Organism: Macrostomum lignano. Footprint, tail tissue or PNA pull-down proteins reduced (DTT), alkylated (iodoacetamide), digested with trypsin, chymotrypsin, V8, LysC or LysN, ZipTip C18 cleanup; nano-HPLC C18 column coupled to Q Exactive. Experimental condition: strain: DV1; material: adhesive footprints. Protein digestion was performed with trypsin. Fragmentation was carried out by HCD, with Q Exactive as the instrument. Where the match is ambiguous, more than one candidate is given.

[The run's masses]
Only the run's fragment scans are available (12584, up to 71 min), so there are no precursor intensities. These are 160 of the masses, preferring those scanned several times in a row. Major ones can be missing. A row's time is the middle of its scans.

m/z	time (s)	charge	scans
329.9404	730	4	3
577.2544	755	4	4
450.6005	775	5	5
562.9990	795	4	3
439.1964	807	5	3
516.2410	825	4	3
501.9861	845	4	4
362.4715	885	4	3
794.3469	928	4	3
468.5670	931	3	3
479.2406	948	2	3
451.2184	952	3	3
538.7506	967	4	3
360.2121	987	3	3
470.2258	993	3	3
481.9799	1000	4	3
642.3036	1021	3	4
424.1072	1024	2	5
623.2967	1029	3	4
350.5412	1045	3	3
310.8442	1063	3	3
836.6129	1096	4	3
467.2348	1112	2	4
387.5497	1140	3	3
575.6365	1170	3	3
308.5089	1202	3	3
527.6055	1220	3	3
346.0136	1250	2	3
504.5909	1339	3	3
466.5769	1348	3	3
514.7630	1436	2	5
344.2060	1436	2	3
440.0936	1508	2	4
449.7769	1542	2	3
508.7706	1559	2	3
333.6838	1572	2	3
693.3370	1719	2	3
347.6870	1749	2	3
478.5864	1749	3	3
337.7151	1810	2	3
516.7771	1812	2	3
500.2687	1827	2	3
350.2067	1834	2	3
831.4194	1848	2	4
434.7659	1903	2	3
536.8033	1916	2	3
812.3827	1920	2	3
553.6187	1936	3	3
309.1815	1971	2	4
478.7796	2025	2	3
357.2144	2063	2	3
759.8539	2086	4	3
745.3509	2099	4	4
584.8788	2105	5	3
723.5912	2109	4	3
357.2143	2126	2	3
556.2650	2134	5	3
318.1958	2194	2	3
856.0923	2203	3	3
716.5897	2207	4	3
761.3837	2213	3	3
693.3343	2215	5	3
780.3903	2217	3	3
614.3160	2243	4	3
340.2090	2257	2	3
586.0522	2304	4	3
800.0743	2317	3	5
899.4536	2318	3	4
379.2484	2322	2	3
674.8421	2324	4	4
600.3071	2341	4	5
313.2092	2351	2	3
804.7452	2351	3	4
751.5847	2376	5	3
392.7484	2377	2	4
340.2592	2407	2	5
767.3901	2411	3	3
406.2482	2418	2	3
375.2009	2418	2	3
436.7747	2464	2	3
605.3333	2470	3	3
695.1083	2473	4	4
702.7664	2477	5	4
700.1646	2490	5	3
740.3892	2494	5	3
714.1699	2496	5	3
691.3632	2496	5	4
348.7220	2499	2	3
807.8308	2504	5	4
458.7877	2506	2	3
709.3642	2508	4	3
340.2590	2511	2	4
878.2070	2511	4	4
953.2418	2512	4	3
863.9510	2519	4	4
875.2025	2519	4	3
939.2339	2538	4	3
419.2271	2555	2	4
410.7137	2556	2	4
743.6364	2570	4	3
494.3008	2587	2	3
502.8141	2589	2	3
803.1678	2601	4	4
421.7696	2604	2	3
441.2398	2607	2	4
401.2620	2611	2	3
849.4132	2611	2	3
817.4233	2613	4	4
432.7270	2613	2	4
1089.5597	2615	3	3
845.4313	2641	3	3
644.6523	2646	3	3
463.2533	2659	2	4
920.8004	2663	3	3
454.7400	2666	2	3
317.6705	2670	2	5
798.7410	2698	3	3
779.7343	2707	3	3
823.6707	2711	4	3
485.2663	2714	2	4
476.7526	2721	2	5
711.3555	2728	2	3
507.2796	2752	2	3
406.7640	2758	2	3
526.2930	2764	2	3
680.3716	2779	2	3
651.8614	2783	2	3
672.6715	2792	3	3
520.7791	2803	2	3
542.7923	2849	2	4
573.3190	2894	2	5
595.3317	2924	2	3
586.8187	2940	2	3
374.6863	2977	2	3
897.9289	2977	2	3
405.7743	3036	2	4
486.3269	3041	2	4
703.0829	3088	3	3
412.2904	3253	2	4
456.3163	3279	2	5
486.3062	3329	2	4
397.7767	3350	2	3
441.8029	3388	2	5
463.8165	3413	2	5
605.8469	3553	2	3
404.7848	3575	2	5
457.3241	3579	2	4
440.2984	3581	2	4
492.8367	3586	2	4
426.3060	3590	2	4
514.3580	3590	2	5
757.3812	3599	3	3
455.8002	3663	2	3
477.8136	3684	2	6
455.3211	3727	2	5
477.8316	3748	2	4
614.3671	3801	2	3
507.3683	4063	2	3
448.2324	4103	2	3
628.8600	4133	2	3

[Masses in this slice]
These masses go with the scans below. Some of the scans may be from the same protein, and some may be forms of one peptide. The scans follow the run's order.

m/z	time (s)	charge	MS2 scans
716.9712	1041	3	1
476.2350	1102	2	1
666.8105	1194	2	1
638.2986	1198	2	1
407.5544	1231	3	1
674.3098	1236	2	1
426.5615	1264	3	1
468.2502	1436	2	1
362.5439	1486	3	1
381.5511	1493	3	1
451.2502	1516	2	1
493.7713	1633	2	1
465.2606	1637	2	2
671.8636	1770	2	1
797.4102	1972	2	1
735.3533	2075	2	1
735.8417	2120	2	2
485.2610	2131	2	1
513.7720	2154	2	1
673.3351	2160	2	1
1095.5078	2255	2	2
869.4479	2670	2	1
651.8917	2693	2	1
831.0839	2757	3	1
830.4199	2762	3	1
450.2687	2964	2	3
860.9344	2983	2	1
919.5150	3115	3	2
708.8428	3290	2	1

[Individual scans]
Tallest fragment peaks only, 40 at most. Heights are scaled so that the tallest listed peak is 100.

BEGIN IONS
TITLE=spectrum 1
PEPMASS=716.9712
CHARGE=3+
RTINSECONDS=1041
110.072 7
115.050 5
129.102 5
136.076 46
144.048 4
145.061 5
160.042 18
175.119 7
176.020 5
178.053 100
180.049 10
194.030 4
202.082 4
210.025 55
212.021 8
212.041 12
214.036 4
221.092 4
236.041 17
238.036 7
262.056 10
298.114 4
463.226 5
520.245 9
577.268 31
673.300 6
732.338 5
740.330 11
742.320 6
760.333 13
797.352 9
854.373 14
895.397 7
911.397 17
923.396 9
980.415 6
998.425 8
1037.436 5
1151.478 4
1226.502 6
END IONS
Peak annotations: 175.119 y1 | 463.226 y5 | 520.245 y6 | 577.268 y7 | 740.330 y8 | 797.352 y9 | 854.373 y10 | 911.397 y11 | 998.425 y12 | 1226.502 y16 | 115.050 b1 | 202.082 b2 | 673.300 b8 | 760.333 b9 | 923.396 b10 | 980.415 b11 | 1037.436 b12 | 1151.478 b14 | 742.320 b9-18 | 732.338 a9 | 895.397 a10 | 145.061 internal GS | 221.092 internal YG | 136.076 Imm-Y
Putative peptide: (cam)-GSRGGSGGSYGGGGSGGGYGGGSGSR
Confidence: 0.85
From: Keratin, type I cytoskeletal 9 (KRT9, P35527, Homo sapiens) (or a close relative), a common contaminant

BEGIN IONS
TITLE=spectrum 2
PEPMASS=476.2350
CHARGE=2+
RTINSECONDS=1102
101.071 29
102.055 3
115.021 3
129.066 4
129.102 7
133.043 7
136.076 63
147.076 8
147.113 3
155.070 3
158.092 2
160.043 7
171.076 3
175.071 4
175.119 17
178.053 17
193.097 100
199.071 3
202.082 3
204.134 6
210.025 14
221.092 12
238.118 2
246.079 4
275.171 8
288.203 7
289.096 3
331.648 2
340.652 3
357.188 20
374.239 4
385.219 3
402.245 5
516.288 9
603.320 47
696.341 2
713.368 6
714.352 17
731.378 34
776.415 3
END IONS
Peak annotations: 175.119 y1 | 288.203 y2 | 402.245 y3 | 516.288 y4 | 603.320 y5 | 731.378 y6 | 221.092 b2 | 158.092 y1-17 | 385.219 y3-17 | 713.368 y6-18 | 714.352 y6-17 | 357.188 y6-18^2+ | 193.097 a2 | 202.082 internal SN | 101.071 Imm-Q | 136.076 Imm-Y
Putative peptide: GYQSNNLR
Confidence: 0.99
From: CUB domain-containing protein (A0A1I8GBD5)

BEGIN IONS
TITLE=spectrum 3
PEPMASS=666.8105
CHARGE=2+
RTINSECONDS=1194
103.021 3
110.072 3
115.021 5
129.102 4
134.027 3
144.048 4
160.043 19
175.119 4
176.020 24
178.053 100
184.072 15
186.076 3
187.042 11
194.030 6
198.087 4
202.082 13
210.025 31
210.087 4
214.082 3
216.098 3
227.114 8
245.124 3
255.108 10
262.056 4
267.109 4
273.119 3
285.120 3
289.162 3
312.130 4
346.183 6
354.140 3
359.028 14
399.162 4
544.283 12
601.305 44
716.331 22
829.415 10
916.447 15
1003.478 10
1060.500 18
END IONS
Peak annotations: 175.119 y1 | 289.162 y3 | 346.183 y4 | 544.283 y6 | 601.305 y7 | 716.331 y8 | 829.415 y9 | 916.447 y10 | 1003.478 y11 | 1060.500 y12 | 202.082 b3 | 273.119 b4 | 184.072 b3-18 | 255.108 b4-18 | 312.130 b5-18 | 399.162 b6-18 | 245.124 a4 | 198.087 internal GSA-18 | 216.098 internal GSA
Putative peptide: GGSAGSSLDGPTGGGR
Confidence: 0.99
From: Uncharacterized protein (BOX15_Mlig009694g1, A0A267H0E9)

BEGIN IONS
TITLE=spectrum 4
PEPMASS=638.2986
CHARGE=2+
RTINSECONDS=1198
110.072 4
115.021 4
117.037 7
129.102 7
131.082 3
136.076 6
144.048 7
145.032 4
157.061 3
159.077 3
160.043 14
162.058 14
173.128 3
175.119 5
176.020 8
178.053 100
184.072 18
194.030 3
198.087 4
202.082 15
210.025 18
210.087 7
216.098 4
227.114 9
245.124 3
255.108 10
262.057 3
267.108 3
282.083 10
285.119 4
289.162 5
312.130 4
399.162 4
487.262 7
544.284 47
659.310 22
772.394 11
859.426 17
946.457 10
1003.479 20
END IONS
Peak annotations: 175.119 y1 | 289.162 y3 | 487.262 y5 | 544.284 y6 | 659.310 y7 | 772.394 y8 | 859.426 y9 | 946.457 y10 | 1003.479 y11 | 202.082 b3 | 184.072 b3-18 | 255.108 b4-18 | 312.130 b5-18 | 399.162 b6-18 | 131.082 internal SA-28 | 159.077 internal SA | 198.087 internal GSA-18 | 216.098 internal GSA
Putative peptide: GGSAGSSLDGPTGGR
Confidence: 0.99
From: Uncharacterized protein (BOX15_Mlig009694g1, A0A267H0E9)

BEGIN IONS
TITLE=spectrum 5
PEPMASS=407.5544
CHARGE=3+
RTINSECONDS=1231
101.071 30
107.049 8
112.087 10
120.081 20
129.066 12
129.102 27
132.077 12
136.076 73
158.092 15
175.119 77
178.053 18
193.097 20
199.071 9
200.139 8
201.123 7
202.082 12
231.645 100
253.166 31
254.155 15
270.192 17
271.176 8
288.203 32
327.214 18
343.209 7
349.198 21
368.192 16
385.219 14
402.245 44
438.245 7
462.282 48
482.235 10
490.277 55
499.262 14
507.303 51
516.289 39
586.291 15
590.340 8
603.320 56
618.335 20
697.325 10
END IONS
Relative to scan 2, this peptide measures about 269.19 Da heavier. Recurring here: scan 2's y1, y2, y3, y4 and y5. Moved by the same mass: that scan's b2 to 490.277 (b4 here).
Peak annotations: 175.119 y1 | 288.203 y2 | 402.245 y3 | 516.289 y4 | 603.320 y5 | 270.192 b2 | 327.214 b3 | 490.277 b4 | 618.335 b5 | 158.092 y1-17 | 271.176 y2-17 | 385.219 y3-17 | 499.262 y4-17 | 586.291 y5-17 | 253.166 b2-17 | 462.282 a4 | 590.340 a5 | 202.082 internal SN | 101.071 Imm-Q | 112.087 Imm-R-17 | 136.076 Imm-Y
Putative peptide: LRGYQSNNLR
Confidence: 0.99
From: CUB domain-containing protein (A0A1I8GBD5)

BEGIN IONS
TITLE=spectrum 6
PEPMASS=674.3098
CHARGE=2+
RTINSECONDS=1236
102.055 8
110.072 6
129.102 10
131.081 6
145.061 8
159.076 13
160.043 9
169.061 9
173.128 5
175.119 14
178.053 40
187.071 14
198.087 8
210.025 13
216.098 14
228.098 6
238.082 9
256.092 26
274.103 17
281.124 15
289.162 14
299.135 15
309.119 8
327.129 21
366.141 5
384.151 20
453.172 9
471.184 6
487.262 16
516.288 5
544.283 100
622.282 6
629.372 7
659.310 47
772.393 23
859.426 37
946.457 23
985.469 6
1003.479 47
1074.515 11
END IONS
Peak annotations: 175.119 y1 | 289.162 y3 | 487.262 y5 | 544.283 y6 | 659.310 y7 | 772.393 y8 | 859.426 y9 | 946.457 y10 | 1003.479 y11 | 1074.515 y12 | 187.071 b2 | 274.103 b3 | 985.469 y11-18 | 169.061 b2-18 | 256.092 b3-18 | 327.129 b4-18 | 384.151 b5-18 | 471.184 b6-18 | 102.055 a1 | 159.076 a2 | 145.061 internal GS | 198.087 internal GSA-18 | 216.098 internal GSA
Putative peptide: EGSAGSSLDGPTGGR
Confidence: 0.99
From: Uncharacterized protein (BOX15_Mlig009694g1, A0A267H0E9)

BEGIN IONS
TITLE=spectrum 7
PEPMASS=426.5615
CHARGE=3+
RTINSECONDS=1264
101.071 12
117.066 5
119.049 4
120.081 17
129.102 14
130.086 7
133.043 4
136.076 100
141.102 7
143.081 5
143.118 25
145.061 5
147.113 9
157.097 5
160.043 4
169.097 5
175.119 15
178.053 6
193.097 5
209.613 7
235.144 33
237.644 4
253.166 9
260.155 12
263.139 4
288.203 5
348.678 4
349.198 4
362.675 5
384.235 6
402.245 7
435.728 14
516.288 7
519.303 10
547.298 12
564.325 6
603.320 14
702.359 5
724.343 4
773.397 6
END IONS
Relative to scan 5, the neutral mass is about 57.02 Da heavier. Recurring here: that scan's y1, y2, y3, y4 and y5. Shifted by that mass: that scan's b3 to 384.235, b4 to 547.298.
Peak annotations: 175.119 y1 | 288.203 y2 | 402.245 y3 | 516.288 y4 | 603.320 y5 | 384.235 b3 | 547.298 b4 | 143.118 a1 | 519.303 a4 | 101.071 Imm-Q | 136.076 Imm-Y
Putative peptide: (cam)-LRGYQSNNLR
Confidence: 0.65
From: CUB domain-containing protein (A0A1I8GBD5), if the peptide is right

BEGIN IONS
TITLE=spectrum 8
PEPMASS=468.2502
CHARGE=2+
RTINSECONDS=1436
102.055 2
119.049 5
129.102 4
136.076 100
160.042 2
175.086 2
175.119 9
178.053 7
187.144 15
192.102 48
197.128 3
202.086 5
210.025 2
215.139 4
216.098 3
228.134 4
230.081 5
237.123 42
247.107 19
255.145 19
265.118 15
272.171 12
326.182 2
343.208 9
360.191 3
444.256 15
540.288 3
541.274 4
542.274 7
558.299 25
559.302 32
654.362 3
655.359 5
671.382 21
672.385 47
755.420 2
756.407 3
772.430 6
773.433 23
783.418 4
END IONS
Peak annotations: 175.119 y1 | 272.171 y2 | 343.208 y3 | 444.256 y4 | 558.299 y5 | 671.382 y6 | 772.430 y7 | 265.118 b2 | 255.145 y2-17 | 326.182 y3-17 | 540.288 y5-18 | 541.274 y5-17 | 654.362 y6-17 | 247.107 b2-18 | 360.191 b3-18 | 237.123 a2 | 187.144 internal TL-28 | 197.128 internal TL-18 | 215.139 internal TL | 216.098 internal NT | 228.134 internal LN | 136.076 Imm-Y
Putative peptide: YTLNTAPR
Confidence: 0.99
From: CUB domain-containing protein (A0A1I8GBD5)

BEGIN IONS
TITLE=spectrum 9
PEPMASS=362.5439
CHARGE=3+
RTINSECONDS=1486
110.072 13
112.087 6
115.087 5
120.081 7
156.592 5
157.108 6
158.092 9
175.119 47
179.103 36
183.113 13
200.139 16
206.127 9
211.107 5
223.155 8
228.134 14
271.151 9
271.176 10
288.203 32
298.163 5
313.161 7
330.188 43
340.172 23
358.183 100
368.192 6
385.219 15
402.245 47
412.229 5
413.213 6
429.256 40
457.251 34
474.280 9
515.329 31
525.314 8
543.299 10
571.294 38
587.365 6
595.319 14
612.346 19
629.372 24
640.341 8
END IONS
Peak annotations: 175.119 y1 | 288.203 y2 | 402.245 y3 | 515.329 y4 | 629.372 y5 | 271.151 b3 | 358.183 b4 | 457.251 b5 | 571.294 b6 | 157.108 y1-18 | 158.092 y1-17 | 271.176 y2-17 | 385.219 y3-17 | 612.346 y5-17 | 340.172 b4-18 | 330.188 a4 | 429.256 a5 | 543.299 a6 | 200.139 internal NL-28 | 228.134 internal NL | 112.087 Imm-R-17
Putative peptide: RGGSVNLNLR
Confidence: 0.99
From: CUB domain-containing protein (A0A1I8GBD5)

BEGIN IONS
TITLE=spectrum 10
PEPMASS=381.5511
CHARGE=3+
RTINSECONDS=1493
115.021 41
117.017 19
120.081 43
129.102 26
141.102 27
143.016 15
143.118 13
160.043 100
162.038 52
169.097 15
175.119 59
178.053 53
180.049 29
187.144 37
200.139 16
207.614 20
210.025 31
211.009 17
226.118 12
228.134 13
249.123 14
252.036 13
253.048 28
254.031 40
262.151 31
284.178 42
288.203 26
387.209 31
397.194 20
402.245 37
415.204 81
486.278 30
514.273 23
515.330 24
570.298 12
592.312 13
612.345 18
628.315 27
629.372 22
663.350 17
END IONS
Relative to scan 9, this peptide measures about 57.02 Da heavier. Shared peaks include that scan's y1, y2, y3, y4 and y5. Moved by the same mass: that scan's b4 to 415.204, b5 to 514.273, b6 to 628.315.
Peak annotations: 175.119 y1 | 288.203 y2 | 402.245 y3 | 515.330 y4 | 629.372 y5 | 415.204 b4 | 514.273 b5 | 628.315 b6 | 612.345 y5-17 | 397.194 b4-18 | 387.209 a4 | 486.278 a5
Putative peptide: (cam)-RGGSVNLNLR
Confidence: 0.65
From: CUB domain-containing protein (A0A1I8GBD5), if the peptide is right

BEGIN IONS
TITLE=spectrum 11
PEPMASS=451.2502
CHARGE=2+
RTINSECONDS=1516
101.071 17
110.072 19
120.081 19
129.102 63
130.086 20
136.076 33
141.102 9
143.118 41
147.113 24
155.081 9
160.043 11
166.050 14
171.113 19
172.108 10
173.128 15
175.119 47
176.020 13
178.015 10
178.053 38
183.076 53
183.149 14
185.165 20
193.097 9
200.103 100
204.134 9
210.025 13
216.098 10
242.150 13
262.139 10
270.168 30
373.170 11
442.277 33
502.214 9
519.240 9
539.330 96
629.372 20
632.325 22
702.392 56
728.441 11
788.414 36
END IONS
Peak annotations: 147.113 y1 | 262.139 y2 | 519.240 y4 | 632.325 y5 | 788.414 y7 | 171.113 b2 | 129.102 y1-18 | 130.086 y1-17 | 373.170 y3-18 | 502.214 y4-17 | 143.118 a2 | 101.071 Imm-Q
Putative peptide: IGVLQEDK
Confidence: 0.90
From: Small ribosomal subunit protein uS4 (A0A1I8HPE0)

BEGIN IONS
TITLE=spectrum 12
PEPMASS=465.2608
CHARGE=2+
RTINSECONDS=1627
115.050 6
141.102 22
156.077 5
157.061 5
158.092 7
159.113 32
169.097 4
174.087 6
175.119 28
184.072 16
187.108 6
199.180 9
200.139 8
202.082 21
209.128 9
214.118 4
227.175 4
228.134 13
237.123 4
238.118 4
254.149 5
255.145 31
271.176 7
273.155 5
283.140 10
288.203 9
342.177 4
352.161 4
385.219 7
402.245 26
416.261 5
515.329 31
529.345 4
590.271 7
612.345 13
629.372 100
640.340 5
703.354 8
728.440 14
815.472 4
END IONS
Relative to scan 9, this peptide measures about 156.10 Da lighter. Recurring here: that scan's y1, y2, y3, y4 and y5. Moved by the same mass: that scan's b3 to 115.050 (b2 here), b4 to 202.082 (b3 here).
Peak annotations: 175.119 y1 | 288.203 y2 | 402.245 y3 | 515.329 y4 | 629.372 y5 | 728.440 y6 | 815.472 y7 | 115.050 b2 | 202.082 b3 | 158.092 y1-17 | 271.176 y2-17 | 385.219 y3-17 | 612.345 y5-17 | 184.072 b3-18 | 283.140 b4-18 | 174.087 a3 | 159.113 internal SV-28 | 169.097 internal SV-18 | 187.108 internal SV | 200.139 internal NL-28 | 214.118 internal VN | 228.134 internal NL | 342.177 internal NLN
Putative peptide: GGSVNLNLR
Confidence: 0.99
From: CUB domain-containing protein (A0A1I8GBD5)

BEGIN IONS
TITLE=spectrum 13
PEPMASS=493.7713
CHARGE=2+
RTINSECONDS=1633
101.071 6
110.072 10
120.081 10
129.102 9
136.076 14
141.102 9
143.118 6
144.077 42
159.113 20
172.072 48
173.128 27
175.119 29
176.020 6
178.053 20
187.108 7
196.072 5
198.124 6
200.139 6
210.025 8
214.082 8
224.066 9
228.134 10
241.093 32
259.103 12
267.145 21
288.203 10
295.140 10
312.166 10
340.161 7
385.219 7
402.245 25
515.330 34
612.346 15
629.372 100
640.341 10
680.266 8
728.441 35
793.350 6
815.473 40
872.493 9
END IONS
Compared with scan 12, the neutral mass is about 57.02 Da heavier. The peaks in common include scan 12's y1, y2, y3, y4, y5, y6 and y7. Shifted by that mass: scan 12's b2 to 172.072, b3 to 259.103.
Peak annotations: 175.119 y1 | 288.203 y2 | 402.245 y3 | 515.330 y4 | 629.372 y5 | 728.441 y6 | 815.473 y7 | 872.493 y8 | 172.072 b2 | 259.103 b3 | 385.219 y3-17 | 612.346 y5-17 | 241.093 b3-18 | 340.161 b4-18 | 144.077 a2 | 159.113 internal SV-28 | 187.108 internal SV | 200.139 internal NL-28 | 228.134 internal NL
Putative peptide: (cam)-GGSVNLNLR
Confidence: 0.90
From: CUB domain-containing protein (A0A1I8GBD5)

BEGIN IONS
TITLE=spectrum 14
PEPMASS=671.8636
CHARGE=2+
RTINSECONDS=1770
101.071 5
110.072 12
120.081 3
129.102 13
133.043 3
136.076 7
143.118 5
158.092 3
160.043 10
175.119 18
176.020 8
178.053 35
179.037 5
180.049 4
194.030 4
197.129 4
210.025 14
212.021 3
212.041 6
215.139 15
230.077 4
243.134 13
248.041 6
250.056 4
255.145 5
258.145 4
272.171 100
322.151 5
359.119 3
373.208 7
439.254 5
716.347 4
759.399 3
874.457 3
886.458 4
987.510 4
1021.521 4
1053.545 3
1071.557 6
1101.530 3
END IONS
Peak annotations: 175.119 y1 | 272.171 y2 | 886.458 y7 | 987.510 y8 | 243.134 b2 | 1071.557 b9 | 158.092 y1-17 | 255.145 y2-17 | 439.254 b4-18 | 1053.545 b9-18 | 215.139 a2 | 258.145 internal EK
Putative peptide: ELLTLEEKDPR
Confidence: 0.99
From: Small ribosomal subunit protein uS4 (A0A1I8HPE0)

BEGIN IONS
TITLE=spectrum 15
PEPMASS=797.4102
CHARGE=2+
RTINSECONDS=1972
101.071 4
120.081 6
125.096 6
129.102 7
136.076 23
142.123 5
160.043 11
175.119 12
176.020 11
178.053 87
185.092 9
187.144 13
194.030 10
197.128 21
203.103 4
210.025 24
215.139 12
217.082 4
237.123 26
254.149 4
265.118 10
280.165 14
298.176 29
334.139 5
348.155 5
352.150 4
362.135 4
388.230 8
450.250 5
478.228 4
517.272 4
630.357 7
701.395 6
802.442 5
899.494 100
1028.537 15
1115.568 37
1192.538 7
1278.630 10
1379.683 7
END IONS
Peak annotations: 175.119 y1 | 388.230 y3 | 517.272 y4 | 630.357 y5 | 701.395 y6 | 802.442 y7 | 899.494 y8 | 450.250 y8^2+ | 1028.537 y9 | 1115.568 y10 | 1278.630 y11 | 1379.683 y12 | 215.139 b2 | 197.128 b2-18 | 298.176 b3-18 | 187.144 a2 | 185.092 internal TT-18 | 203.103 internal TT | 217.082 internal SE | 237.123 internal TY-28 | 265.118 internal TY | 334.139 internal TYS-18 | 352.150 internal TYS | 136.076 Imm-Y
Putative peptide: LTTYSEPTALENVR
Confidence: 0.99
From: Propionyl-CoA carboxylase alpha chain, mitochondrial (A0A1I8GL11)

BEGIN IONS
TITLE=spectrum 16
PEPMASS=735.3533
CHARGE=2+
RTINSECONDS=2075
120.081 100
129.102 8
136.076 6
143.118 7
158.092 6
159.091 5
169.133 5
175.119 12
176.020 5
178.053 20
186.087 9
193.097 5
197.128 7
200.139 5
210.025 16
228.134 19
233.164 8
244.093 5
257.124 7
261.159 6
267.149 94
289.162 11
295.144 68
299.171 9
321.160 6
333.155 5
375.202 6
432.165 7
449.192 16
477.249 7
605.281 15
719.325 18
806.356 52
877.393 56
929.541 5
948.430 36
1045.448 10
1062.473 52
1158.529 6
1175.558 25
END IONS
Peak annotations: 175.119 y1 | 289.162 y3 | 449.192 y4 | 605.281 y6 | 719.325 y7 | 806.356 y8 | 877.393 y9 | 948.430 y10 | 1062.473 y11 | 1175.558 y12 | 295.144 b2 | 158.092 y1-17 | 432.165 y4-17 | 1045.448 y11-17 | 1158.529 y12-17 | 267.149 a2 | 186.087 internal NA | 200.139 internal LN-28 | 228.134 internal LN | 233.164 internal FL-28 | 257.124 internal NAA | 261.159 internal FL | 299.171 internal LNA | 375.202 internal FLN | 120.081 Imm-F
Putative peptide: FFLNAASNGVC(cam)GGR
Confidence: 0.99
From: a variant or close relative of CUB domain-containing protein (A0A1I8GBD5)

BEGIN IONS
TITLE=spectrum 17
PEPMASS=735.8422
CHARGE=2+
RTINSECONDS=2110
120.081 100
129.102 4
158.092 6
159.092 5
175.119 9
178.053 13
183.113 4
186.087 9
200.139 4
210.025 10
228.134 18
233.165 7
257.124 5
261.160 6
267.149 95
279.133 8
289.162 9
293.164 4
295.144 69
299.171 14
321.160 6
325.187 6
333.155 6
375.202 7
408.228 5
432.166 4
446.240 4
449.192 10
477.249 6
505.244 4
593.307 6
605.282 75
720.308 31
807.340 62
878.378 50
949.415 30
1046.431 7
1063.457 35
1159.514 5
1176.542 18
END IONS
Relative to scan 16, this peptide measures about 0.98 Da heavier. The peaks in common include that scan's b2, y1, y3, y4 and y6. Moved by the same mass: that scan's y7 to 720.308, y8 to 807.340, y9 to 878.378, y10 to 949.415, y11 to 1063.457.
Peak annotations: 175.119 y1 | 289.162 y3 | 449.192 y4 | 605.282 y6 | 720.308 y7 | 807.340 y8 | 878.378 y9 | 949.415 y10 | 1063.457 y11 | 1176.542 y12 | 295.144 b2 | 408.228 b3 | 593.307 b5 | 158.092 y1-17 | 432.166 y4-17 | 1046.431 y11-17 | 1159.514 y12-17 | 505.244 b4-17 | 267.149 a2 | 186.087 internal NA | 200.139 internal LN-28 | 228.134 internal LN | 233.165 internal FL-28 | 257.124 internal NAA | 261.160 internal FL | 299.171 internal LNA | 375.202 internal FLN | 446.240 internal FLNA | 120.081 Imm-F
Putative peptide: FFLNAASN(deam)GVC(cam)GGR
Confidence: 0.99
From: a variant or close relative of CUB domain-containing protein (A0A1I8GBD5)

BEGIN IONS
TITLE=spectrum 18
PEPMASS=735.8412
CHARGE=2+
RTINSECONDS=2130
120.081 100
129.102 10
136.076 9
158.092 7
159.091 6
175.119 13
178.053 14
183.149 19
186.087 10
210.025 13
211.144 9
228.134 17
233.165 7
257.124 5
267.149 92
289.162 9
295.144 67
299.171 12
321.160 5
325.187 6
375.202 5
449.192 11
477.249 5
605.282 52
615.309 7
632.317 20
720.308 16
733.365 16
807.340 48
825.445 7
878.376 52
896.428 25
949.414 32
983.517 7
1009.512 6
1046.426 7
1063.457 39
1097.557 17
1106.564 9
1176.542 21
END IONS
Same precursor as scan 17 and at about the same time. Shared peaks include scan 17's y4, y6, y7, y8, y9, y10, y11 and y12.
Peak annotations: 175.119 y1 | 289.162 y3 | 449.192 y4 | 605.282 y6 | 720.308 y7 | 807.340 y8 | 878.376 y9 | 949.414 y10 | 1063.457 y11 | 1176.542 y12 | 295.144 b2 | 158.092 y1-17 | 1046.426 y11-17 | 733.365 b7-18 | 267.149 a2 | 186.087 internal NA | 228.134 internal LN | 257.124 internal NAA | 299.171 internal LNA | 375.202 internal FLN | 120.081 Imm-F
Putative peptide: FFLNAASN(deam)GVC(cam)GGR
Confidence: 0.99
From: a variant or close relative of CUB domain-containing protein (A0A1I8GBD5)

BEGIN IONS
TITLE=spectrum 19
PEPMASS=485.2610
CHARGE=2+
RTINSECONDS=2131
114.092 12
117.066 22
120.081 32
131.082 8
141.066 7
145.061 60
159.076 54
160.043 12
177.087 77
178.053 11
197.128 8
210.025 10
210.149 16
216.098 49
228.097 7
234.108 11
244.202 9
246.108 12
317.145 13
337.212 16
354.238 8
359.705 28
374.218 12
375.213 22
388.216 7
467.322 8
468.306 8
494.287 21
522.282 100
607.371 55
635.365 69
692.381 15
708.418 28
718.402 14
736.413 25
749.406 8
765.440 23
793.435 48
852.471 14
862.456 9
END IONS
Peak annotations: 177.087 y2 | 234.108 y3 | 375.213 b3 | 522.282 b4 | 635.365 b5 | 736.413 b6 | 793.435 b7 | 159.076 y2-18 | 216.098 y3-18 | 317.145 y4-18 | 718.402 b6-18 | 359.705 b6-18^2+ | 388.216 b7-18^2+ | 862.456 b8-18 | 494.287 a4 | 607.371 a5 | 708.418 a6 | 765.440 a7 | 117.066 internal GS-28 | 145.061 internal GS | 228.097 internal TGS-18 | 246.108 internal TGS | 120.081 Imm-F
Putative peptide: RAFFLTGSA
Confidence: 0.99
From: CUB domain-containing protein (A0A1I8GBD5)

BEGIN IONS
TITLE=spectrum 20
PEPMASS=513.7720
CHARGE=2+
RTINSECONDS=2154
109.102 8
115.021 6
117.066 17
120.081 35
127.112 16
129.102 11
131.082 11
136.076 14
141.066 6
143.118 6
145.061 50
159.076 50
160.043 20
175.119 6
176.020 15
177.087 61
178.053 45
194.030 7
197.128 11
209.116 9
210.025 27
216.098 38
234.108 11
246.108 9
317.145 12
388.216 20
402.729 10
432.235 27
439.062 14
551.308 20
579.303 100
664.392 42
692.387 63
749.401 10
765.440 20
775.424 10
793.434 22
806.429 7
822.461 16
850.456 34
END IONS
Against scan 19, the neutral mass is about 57.02 Da heavier. Shared peaks include that scan's y2 and y3. Shifted by that mass: that scan's b3 to 432.235, b4 to 579.303, b5 to 692.387, b6 to 793.434, b7 to 850.456.
Peak annotations: 177.087 y2 | 234.108 y3 | 432.235 b3 | 579.303 b4 | 692.387 b5 | 793.434 b6 | 850.456 b7 | 159.076 y2-18 | 216.098 y3-18 | 317.145 y4-18 | 775.424 b6-18 | 388.216 b6-18^2+ | 551.308 a4 | 664.392 a5 | 765.440 a6 | 822.461 a7 | 117.066 internal GS-28 | 145.061 internal GS | 246.108 internal TGS | 120.081 Imm-F
Putative peptide: (cam)-RAFFLTGSA
Confidence: 0.70
From: CUB domain-containing protein (A0A1I8GBD5), if the peptide is right

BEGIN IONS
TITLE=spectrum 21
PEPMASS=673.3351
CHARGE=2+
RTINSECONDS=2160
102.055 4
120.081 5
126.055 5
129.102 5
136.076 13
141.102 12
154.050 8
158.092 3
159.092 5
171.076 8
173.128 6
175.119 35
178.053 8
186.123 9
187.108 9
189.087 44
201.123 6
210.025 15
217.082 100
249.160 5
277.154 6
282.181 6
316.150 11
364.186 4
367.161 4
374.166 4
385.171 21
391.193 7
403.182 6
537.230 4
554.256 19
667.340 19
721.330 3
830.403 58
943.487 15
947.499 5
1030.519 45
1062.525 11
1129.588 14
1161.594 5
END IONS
Peak annotations: 175.119 y1 | 391.193 y3 | 554.256 y4 | 667.340 y5 | 830.403 y6 | 943.487 y7 | 1030.519 y8 | 1129.588 y9 | 217.082 b2 | 316.150 b3 | 403.182 b4 | 158.092 y1-17 | 374.166 y3-17 | 537.230 y4-17 | 385.171 b4-18 | 189.087 a2 | 173.128 internal SI-28 | 187.108 internal VS | 201.123 internal SI | 249.160 internal IY-28 | 277.154 internal IY | 364.186 internal SIY | 102.055 Imm-E | 136.076 Imm-Y
Putative peptide: SEVSIYLYTDR
Confidence: 0.99
From: CUB domain-containing protein (A0A1I8GBD5)

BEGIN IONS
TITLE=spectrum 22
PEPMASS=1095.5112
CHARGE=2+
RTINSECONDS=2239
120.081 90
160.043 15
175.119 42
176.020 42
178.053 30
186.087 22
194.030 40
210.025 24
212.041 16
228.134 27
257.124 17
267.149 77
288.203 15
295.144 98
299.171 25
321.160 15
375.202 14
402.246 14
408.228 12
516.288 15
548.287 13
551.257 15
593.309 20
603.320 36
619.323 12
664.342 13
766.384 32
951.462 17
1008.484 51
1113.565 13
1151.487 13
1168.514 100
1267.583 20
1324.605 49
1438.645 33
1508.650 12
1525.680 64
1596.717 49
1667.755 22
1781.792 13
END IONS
Peak annotations: 175.119 y1 | 288.203 y2 | 402.246 y3 | 516.288 y4 | 603.320 y5 | 766.384 y6 | 951.462 y8 | 1008.484 y9 | 1168.514 y10 | 1267.583 y11 | 1324.605 y12 | 1438.645 y13 | 1525.680 y14 | 1596.717 y15 | 1667.755 y16 | 1781.792 y17 | 295.144 b2 | 408.228 b3 | 593.309 b5 | 664.342 b6 | 1151.487 y10-17 | 1508.650 y14-17 | 267.149 a2 | 186.087 internal NA | 228.134 internal LN | 257.124 internal NAA | 299.171 internal LNA | 375.202 internal FLN | 120.081 Imm-F
Putative peptide: FFLNAASNGVC(cam)GGQYSNNLR via the M+1 peak
Confidence: 0.99
From: CUB domain-containing protein (A0A1I8GBD5)

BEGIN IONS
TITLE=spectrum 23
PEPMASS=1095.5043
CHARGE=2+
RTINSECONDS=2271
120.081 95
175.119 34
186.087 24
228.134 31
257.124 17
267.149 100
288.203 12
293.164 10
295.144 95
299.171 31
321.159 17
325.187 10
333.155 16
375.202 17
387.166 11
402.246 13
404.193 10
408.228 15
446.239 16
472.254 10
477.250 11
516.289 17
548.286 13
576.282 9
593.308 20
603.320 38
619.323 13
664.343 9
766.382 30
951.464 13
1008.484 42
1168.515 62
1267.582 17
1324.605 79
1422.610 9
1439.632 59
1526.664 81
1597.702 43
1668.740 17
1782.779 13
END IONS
Peak annotations: 175.119 y1 | 288.203 y2 | 402.246 y3 | 516.289 y4 | 603.320 y5 | 766.382 y6 | 951.464 y8 | 1008.484 y9 | 1168.515 y10 | 1267.582 y11 | 1324.605 y12 | 1439.632 y13 | 1526.664 y14 | 1597.702 y15 | 1668.740 y16 | 1782.779 y17 | 295.144 b2 | 408.228 b3 | 593.308 b5 | 664.343 b6 | 1422.610 y13-17 | 576.282 b5-17 | 267.149 a2 | 186.087 internal NA | 228.134 internal LN | 257.124 internal NAA | 299.171 internal LNA | 375.202 internal FLN | 446.239 internal FLNA | 120.081 Imm-F
Putative peptide: FFLNAASN(deam)GVC(cam)GGQYSNNLR
Confidence: 0.99
From: CUB domain-containing protein (A0A1I8GBD5)

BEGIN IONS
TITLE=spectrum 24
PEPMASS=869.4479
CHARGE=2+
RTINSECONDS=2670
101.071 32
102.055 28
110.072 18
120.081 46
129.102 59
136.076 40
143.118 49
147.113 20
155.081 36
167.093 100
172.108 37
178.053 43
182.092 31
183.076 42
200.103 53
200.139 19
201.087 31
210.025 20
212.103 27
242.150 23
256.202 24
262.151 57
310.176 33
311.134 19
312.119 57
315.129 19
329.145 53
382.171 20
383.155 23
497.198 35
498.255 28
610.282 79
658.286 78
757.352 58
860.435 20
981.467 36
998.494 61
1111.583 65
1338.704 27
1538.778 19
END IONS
Peak annotations: 147.113 y1 | 310.176 y2 | 498.255 y4 | 658.286 y5 | 757.352 y6 | 998.494 y8 | 1111.583 y9 | 1338.704 y11 | 1538.778 y13 | 200.103 b2 | 329.145 b3 | 129.102 y1-18 | 981.467 y8-17 | 182.092 b2-18 | 183.076 b2-17 | 311.134 b3-18 | 312.119 b3-17 | 382.171 b4-18 | 383.155 b4-17 | 497.198 b5-17 | 610.282 b6-17 | 101.071 a1 | 172.108 a2 | 860.435 precursor-18^2+ | 201.087 internal AE | 242.150 internal LQ | 315.129 internal EAN | 102.055 Imm-E | 136.076 Imm-Y
Putative peptide: QAEANLLQLVC(cam)STYK
Confidence: 0.99
From: Uncharacterized protein (BOX15_Mlig022516g2, A0A267F2H9)

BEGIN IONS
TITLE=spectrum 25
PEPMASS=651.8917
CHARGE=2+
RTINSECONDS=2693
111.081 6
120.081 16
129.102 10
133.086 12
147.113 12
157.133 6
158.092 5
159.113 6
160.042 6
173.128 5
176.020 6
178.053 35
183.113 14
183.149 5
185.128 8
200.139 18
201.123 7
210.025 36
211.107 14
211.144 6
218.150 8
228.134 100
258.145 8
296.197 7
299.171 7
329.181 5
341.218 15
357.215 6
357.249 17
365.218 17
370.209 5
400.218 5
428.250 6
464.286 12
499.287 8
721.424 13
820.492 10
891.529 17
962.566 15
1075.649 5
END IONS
Peak annotations: 147.113 y1 | 218.150 y2 | 365.218 y3 | 464.286 y4 | 721.424 y7 | 820.492 y8 | 891.529 y9 | 962.566 y10 | 1075.649 y11 | 228.134 b2 | 341.218 b3 | 129.102 y1-18 | 201.123 y2-17 | 211.107 b2-17 | 200.139 a2 | 157.133 internal IA-28 | 185.128 internal IA | 258.145 internal AVS | 299.171 internal NIA | 329.181 internal AAVS | 357.215 internal VSAV | 370.209 internal NIAA | 120.081 Imm-F
Putative peptide: LNIAAVSAVVFAK
Confidence: 0.99
From: Propionyl-CoA carboxylase alpha chain, mitochondrial (A0A1I8GL11)

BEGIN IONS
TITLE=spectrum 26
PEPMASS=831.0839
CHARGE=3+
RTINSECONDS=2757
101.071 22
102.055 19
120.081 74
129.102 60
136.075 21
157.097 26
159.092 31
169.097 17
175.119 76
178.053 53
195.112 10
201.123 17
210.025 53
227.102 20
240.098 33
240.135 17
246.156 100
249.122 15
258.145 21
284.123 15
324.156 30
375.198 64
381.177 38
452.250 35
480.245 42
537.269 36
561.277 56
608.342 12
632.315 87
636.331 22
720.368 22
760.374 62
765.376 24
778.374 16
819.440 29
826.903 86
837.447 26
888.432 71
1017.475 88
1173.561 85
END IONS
Peak annotations: 175.119 y1 | 246.156 y2 | 375.198 y3 | 561.277 y4 | 632.315 y5 | 760.374 y6 | 888.432 y7 | 1017.475 y8 | 1173.561 y10 | 778.374 y14^2+ | 826.903 y15^2+ | 157.097 b2 | 258.145 b3 | 837.447 b8 | 240.135 b3-18 | 819.440 b8-18 | 129.102 a2 | 169.097 internal AP | 195.112 internal PP | 227.102 internal PE | 249.122 internal TF | 284.123 internal PEG | 324.156 internal PPE | 381.177 internal PPEG | 480.245 internal PPEGV | 537.269 internal PPEGVG | 101.071 Imm-Q | 102.055 Imm-E | 120.081 Imm-F | 159.092 Imm-W
Putative peptide: VGTFFTLAPPEGVGVEQQAWEAR via the M+2 peak
Confidence: 0.90
From: Delta-1-pyrroline-5-carboxylate synthase (BOX15_Mlig006424g2, A0A267FIF3)

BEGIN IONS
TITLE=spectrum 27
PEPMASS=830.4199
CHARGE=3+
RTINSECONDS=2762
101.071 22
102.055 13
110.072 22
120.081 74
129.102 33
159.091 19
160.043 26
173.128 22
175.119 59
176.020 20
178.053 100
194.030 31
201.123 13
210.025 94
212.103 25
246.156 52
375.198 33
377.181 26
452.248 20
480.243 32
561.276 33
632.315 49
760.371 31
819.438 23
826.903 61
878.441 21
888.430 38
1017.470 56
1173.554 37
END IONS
Peak annotations: 175.119 y1 | 246.156 y2 | 375.198 y3 | 561.276 y4 | 632.315 y5 | 760.371 y6 | 888.430 y7 | 1017.470 y8 | 1173.554 y10 | 826.903 y15^2+ | 819.438 b8-18 | 129.102 a2 | 480.243 internal PPEGV | 101.071 Imm-Q | 102.055 Imm-E | 120.081 Imm-F | 159.091 Imm-W
Putative peptide: VGTFFTLAPPEGVGVEQQAWEAR
Confidence: 0.90
From: Delta-1-pyrroline-5-carboxylate synthase (BOX15_Mlig006424g2, A0A267FIF3)

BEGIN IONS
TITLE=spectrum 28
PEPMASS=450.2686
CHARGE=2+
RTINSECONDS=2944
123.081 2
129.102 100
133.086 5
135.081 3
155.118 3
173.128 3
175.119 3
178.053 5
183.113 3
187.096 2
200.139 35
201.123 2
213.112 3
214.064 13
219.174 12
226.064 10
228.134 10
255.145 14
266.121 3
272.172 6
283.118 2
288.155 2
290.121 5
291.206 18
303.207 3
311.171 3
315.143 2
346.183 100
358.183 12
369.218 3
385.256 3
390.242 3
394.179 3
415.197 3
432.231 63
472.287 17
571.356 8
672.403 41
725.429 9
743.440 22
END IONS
Peak annotations: 175.119 y1 | 272.172 y2 | 385.256 y3 | 472.287 y4 | 571.356 y5 | 672.403 y6 | 743.440 y7 | 228.134 b2 | 255.145 y2-17 | 311.171 b3-18 | 129.102 a1 | 200.139 a2 | 173.128 internal TV-28 | 183.113 internal TV-18 | 201.123 internal TV | 288.155 internal TVS
Putative peptide: (cam)-VATVSLPR
Confidence: 0.85
From: Trypsin (P00761, Sus scrofa), a common contaminant

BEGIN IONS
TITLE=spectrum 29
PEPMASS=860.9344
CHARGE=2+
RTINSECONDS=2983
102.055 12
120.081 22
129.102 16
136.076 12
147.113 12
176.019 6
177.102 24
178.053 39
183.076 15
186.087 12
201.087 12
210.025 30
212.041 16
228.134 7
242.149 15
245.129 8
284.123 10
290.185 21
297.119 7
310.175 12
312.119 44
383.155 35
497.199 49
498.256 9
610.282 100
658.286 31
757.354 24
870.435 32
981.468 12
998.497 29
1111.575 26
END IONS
Against scan 24, this peptide measures about 17.03 Da lighter. Shared peaks include scan 24's y1, y2, y4, y5, y6, y8 and y9. Moved by the same mass: that scan's b2 to 183.076, b3 to 312.119.
Peak annotations: 147.113 y1 | 310.175 y2 | 498.256 y4 | 658.286 y5 | 757.354 y6 | 870.435 y7 | 998.497 y8 | 1111.575 y9 | 183.076 b2 | 312.119 b3 | 383.155 b4 | 497.199 b5 | 610.282 b6 | 129.102 y1-18 | 981.468 y8-17 | 284.123 a3 | 186.087 internal AN | 201.087 internal AE | 228.134 internal NL | 242.149 internal LQ | 102.055 Imm-E | 136.076 Imm-Y
Putative peptide: (pyro)-QAEANLLQLVC(cam)STYK
Confidence: 0.99
From: Uncharacterized protein (BOX15_Mlig022516g2, A0A267F2H9)

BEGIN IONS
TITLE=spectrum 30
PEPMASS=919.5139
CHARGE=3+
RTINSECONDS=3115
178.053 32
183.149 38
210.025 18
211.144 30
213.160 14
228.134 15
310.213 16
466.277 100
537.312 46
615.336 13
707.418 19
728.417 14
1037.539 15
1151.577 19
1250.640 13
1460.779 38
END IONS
Peak annotations: 466.277 y4 | 537.312 y5 | 707.418 y7 | 1037.539 y10 | 1151.577 y11 | 1250.640 y12 | 1460.779 y14 | 615.336 b6 | 728.417 b7 | 183.149 internal PI-28 | 211.144 internal PI | 213.160 internal IV | 228.134 internal LN | 310.213 internal IVP
Putative peptide: STLAELLQLNIVPIVNTNDAVAPPPR via the M+1 peak
Confidence: 0.65
Competing matches: STLAELLQLN(deam)IVPIVNTNDAVAPPPR (confidence 0.20)
From: Delta-1-pyrroline-5-carboxylate synthase (BOX15_Mlig006424g2, A0A267FIF3)

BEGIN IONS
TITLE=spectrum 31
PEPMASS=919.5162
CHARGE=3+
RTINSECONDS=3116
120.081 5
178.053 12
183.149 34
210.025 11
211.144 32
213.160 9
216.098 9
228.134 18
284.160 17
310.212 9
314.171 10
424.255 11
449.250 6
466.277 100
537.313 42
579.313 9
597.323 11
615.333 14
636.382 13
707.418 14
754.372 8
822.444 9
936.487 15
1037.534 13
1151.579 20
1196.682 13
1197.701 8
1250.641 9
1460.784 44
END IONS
Peak annotations: 466.277 y4 | 537.313 y5 | 636.382 y6 | 707.418 y7 | 822.444 y8 | 936.487 y9 | 1037.534 y10 | 1151.579 y11 | 1250.641 y12 | 1460.784 y14 | 615.333 b6 | 1196.682 b11 | 449.250 y4-17 | 284.160 b3-18 | 597.323 b6-18 | 183.149 internal PI-28 | 211.144 internal PI | 213.160 internal IV | 216.098 internal NT | 228.134 internal LN | 310.212 internal IVP | 314.171 internal LAE | 424.255 internal NIVP
Putative peptide: STLAELLQLNIVPIVNTNDAVAPPPR via the M+1 peak
Confidence: 0.90
From: Delta-1-pyrroline-5-carboxylate synthase (BOX15_Mlig006424g2, A0A267FIF3)

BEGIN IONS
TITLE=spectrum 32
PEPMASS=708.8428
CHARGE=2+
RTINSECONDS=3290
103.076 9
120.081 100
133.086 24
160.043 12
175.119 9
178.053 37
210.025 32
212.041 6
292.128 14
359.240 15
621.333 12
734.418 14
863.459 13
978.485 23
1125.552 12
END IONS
Peak annotations: 175.119 y1 | 359.240 y3 | 621.333 y5 | 734.418 y6 | 863.459 y7 | 978.485 y8 | 1125.552 y9 | 292.128 b3 | 120.081 Imm-F
Putative peptide: SGFFDELFDALR
Confidence: 0.99
From: Delta-1-pyrroline-5-carboxylate synthase (BOX15_Mlig006424g2, A0A267FIF3)

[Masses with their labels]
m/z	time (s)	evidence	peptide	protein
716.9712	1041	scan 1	(cam)-GSRGGSGGSYGGGGSGGGYGGGSGSR	KRT9 of Homo sapiens (or a close relative), a contaminant
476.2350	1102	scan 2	GYQSNNLR	CUB domain-containing protein (A0A1I8GBD5)
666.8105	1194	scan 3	GGSAGSSLDGPTGGGR	Uncharacterized protein (A0A267H0E9)
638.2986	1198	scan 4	GGSAGSSLDGPTGGR	Uncharacterized protein (A0A267H0E9)
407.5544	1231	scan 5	LRGYQSNNLR	CUB domain-containing protein (A0A1I8GBD5)
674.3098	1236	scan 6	EGSAGSSLDGPTGGR	Uncharacterized protein (A0A267H0E9)
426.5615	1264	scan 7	(cam)-LRGYQSNNLR (uncertain)	CUB domain-containing protein (A0A1I8GBD5), if the peptide is right
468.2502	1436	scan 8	YTLNTAPR	CUB domain-containing protein (A0A1I8GBD5)
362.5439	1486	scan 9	RGGSVNLNLR	CUB domain-containing protein (A0A1I8GBD5)
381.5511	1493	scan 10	(cam)-RGGSVNLNLR (uncertain)	CUB domain-containing protein (A0A1I8GBD5), if the peptide is right
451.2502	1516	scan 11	IGVLQEDK	Small ribosomal subunit protein uS4 (A0A1I8HPE0)
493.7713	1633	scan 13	(cam)-GGSVNLNLR	CUB domain-containing protein (A0A1I8GBD5)
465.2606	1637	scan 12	GGSVNLNLR	CUB domain-containing protein (A0A1I8GBD5)
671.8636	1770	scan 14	ELLTLEEKDPR	Small ribosomal subunit protein uS4 (A0A1I8HPE0)
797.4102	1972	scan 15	LTTYSEPTALENVR	Propionyl-CoA carboxylase alpha chain, mitochondrial (A0A1I8GL11)
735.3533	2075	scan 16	FFLNAASNGVC(cam)GGR	a variant or close relative of CUB domain-containing protein (A0A1I8GBD5)
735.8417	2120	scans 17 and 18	FFLNAASN(deam)GVC(cam)GGR	a variant or close relative of CUB domain-containing protein (A0A1I8GBD5)
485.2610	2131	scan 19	RAFFLTGSA	CUB domain-containing protein (A0A1I8GBD5)
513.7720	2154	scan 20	(cam)-RAFFLTGSA (uncertain)	CUB domain-containing protein (A0A1I8GBD5), if the peptide is right
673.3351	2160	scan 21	SEVSIYLYTDR	CUB domain-containing protein (A0A1I8GBD5)
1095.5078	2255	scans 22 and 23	FFLNAASNGVC(cam)GGQYSNNLR via the M+1 peak	CUB domain-containing protein (A0A1I8GBD5)
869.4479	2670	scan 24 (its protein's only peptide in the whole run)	QAEANLLQLVC(cam)STYK	Uncharacterized protein (A0A267F2H9) (rests on one peptide)
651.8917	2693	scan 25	LNIAAVSAVVFAK	Propionyl-CoA carboxylase alpha chain, mitochondrial (A0A1I8GL11)
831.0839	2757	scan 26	VGTFFTLAPPEGVGVEQQAWEAR via the M+2 peak	Delta-1-pyrroline-5-carboxylate synthase (A0A267FIF3)
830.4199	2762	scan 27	VGTFFTLAPPEGVGVEQQAWEAR	Delta-1-pyrroline-5-carboxylate synthase (A0A267FIF3)
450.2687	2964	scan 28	(cam)-VATVSLPR	Trypsin (P00761) of Sus scrofa, a contaminant
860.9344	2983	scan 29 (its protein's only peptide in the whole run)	(pyro)-QAEANLLQLVC(cam)STYK	Uncharacterized protein (A0A267F2H9) (rests on one peptide)
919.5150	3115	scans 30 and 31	STLAELLQLNIVPIVNTNDAVAPPPR via the M+1 peak	Delta-1-pyrroline-5-carboxylate synthase (A0A267FIF3)
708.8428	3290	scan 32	SGFFDELFDALR	Delta-1-pyrroline-5-carboxylate synthase (A0A267FIF3)

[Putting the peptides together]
- Scans 2, 5, 8, 9, 12, 13, 16, 17, 18, 19, 21, 22 and 23: 9 peptides of CUB domain-containing protein (A0A1I8GBD5) or of its close relatives. Scans 7, 10 and 20 may belong here too.
- Scans 3, 4 and 6: 3 peptides of Uncharacterized protein (BOX15_Mlig009694g1, A0A267H0E9). These scans cover residues 254-268, 285-300 and 349-363 of its 3919 residues.
- Scans 11 and 14: 2 peptides of Small ribosomal subunit protein uS4 (A0A1I8HPE0). These scans cover residues 58-68 and 83-90 of its 946 residues.
- Scans 15 and 25: 2 peptides of Propionyl-CoA carboxylase alpha chain, mitochondrial (A0A1I8GL11). These scans cover residues 1823-1836 and 1929-1941 of its 2141 residues.
- Scans 26, 27, 30, 31 and 32: 3 peptides of Delta-1-pyrroline-5-carboxylate synthase (BOX15_Mlig006424g2, A0A267FIF3). These scans cover residues 191-216, 330-352 and 608-619 of its 773 residues.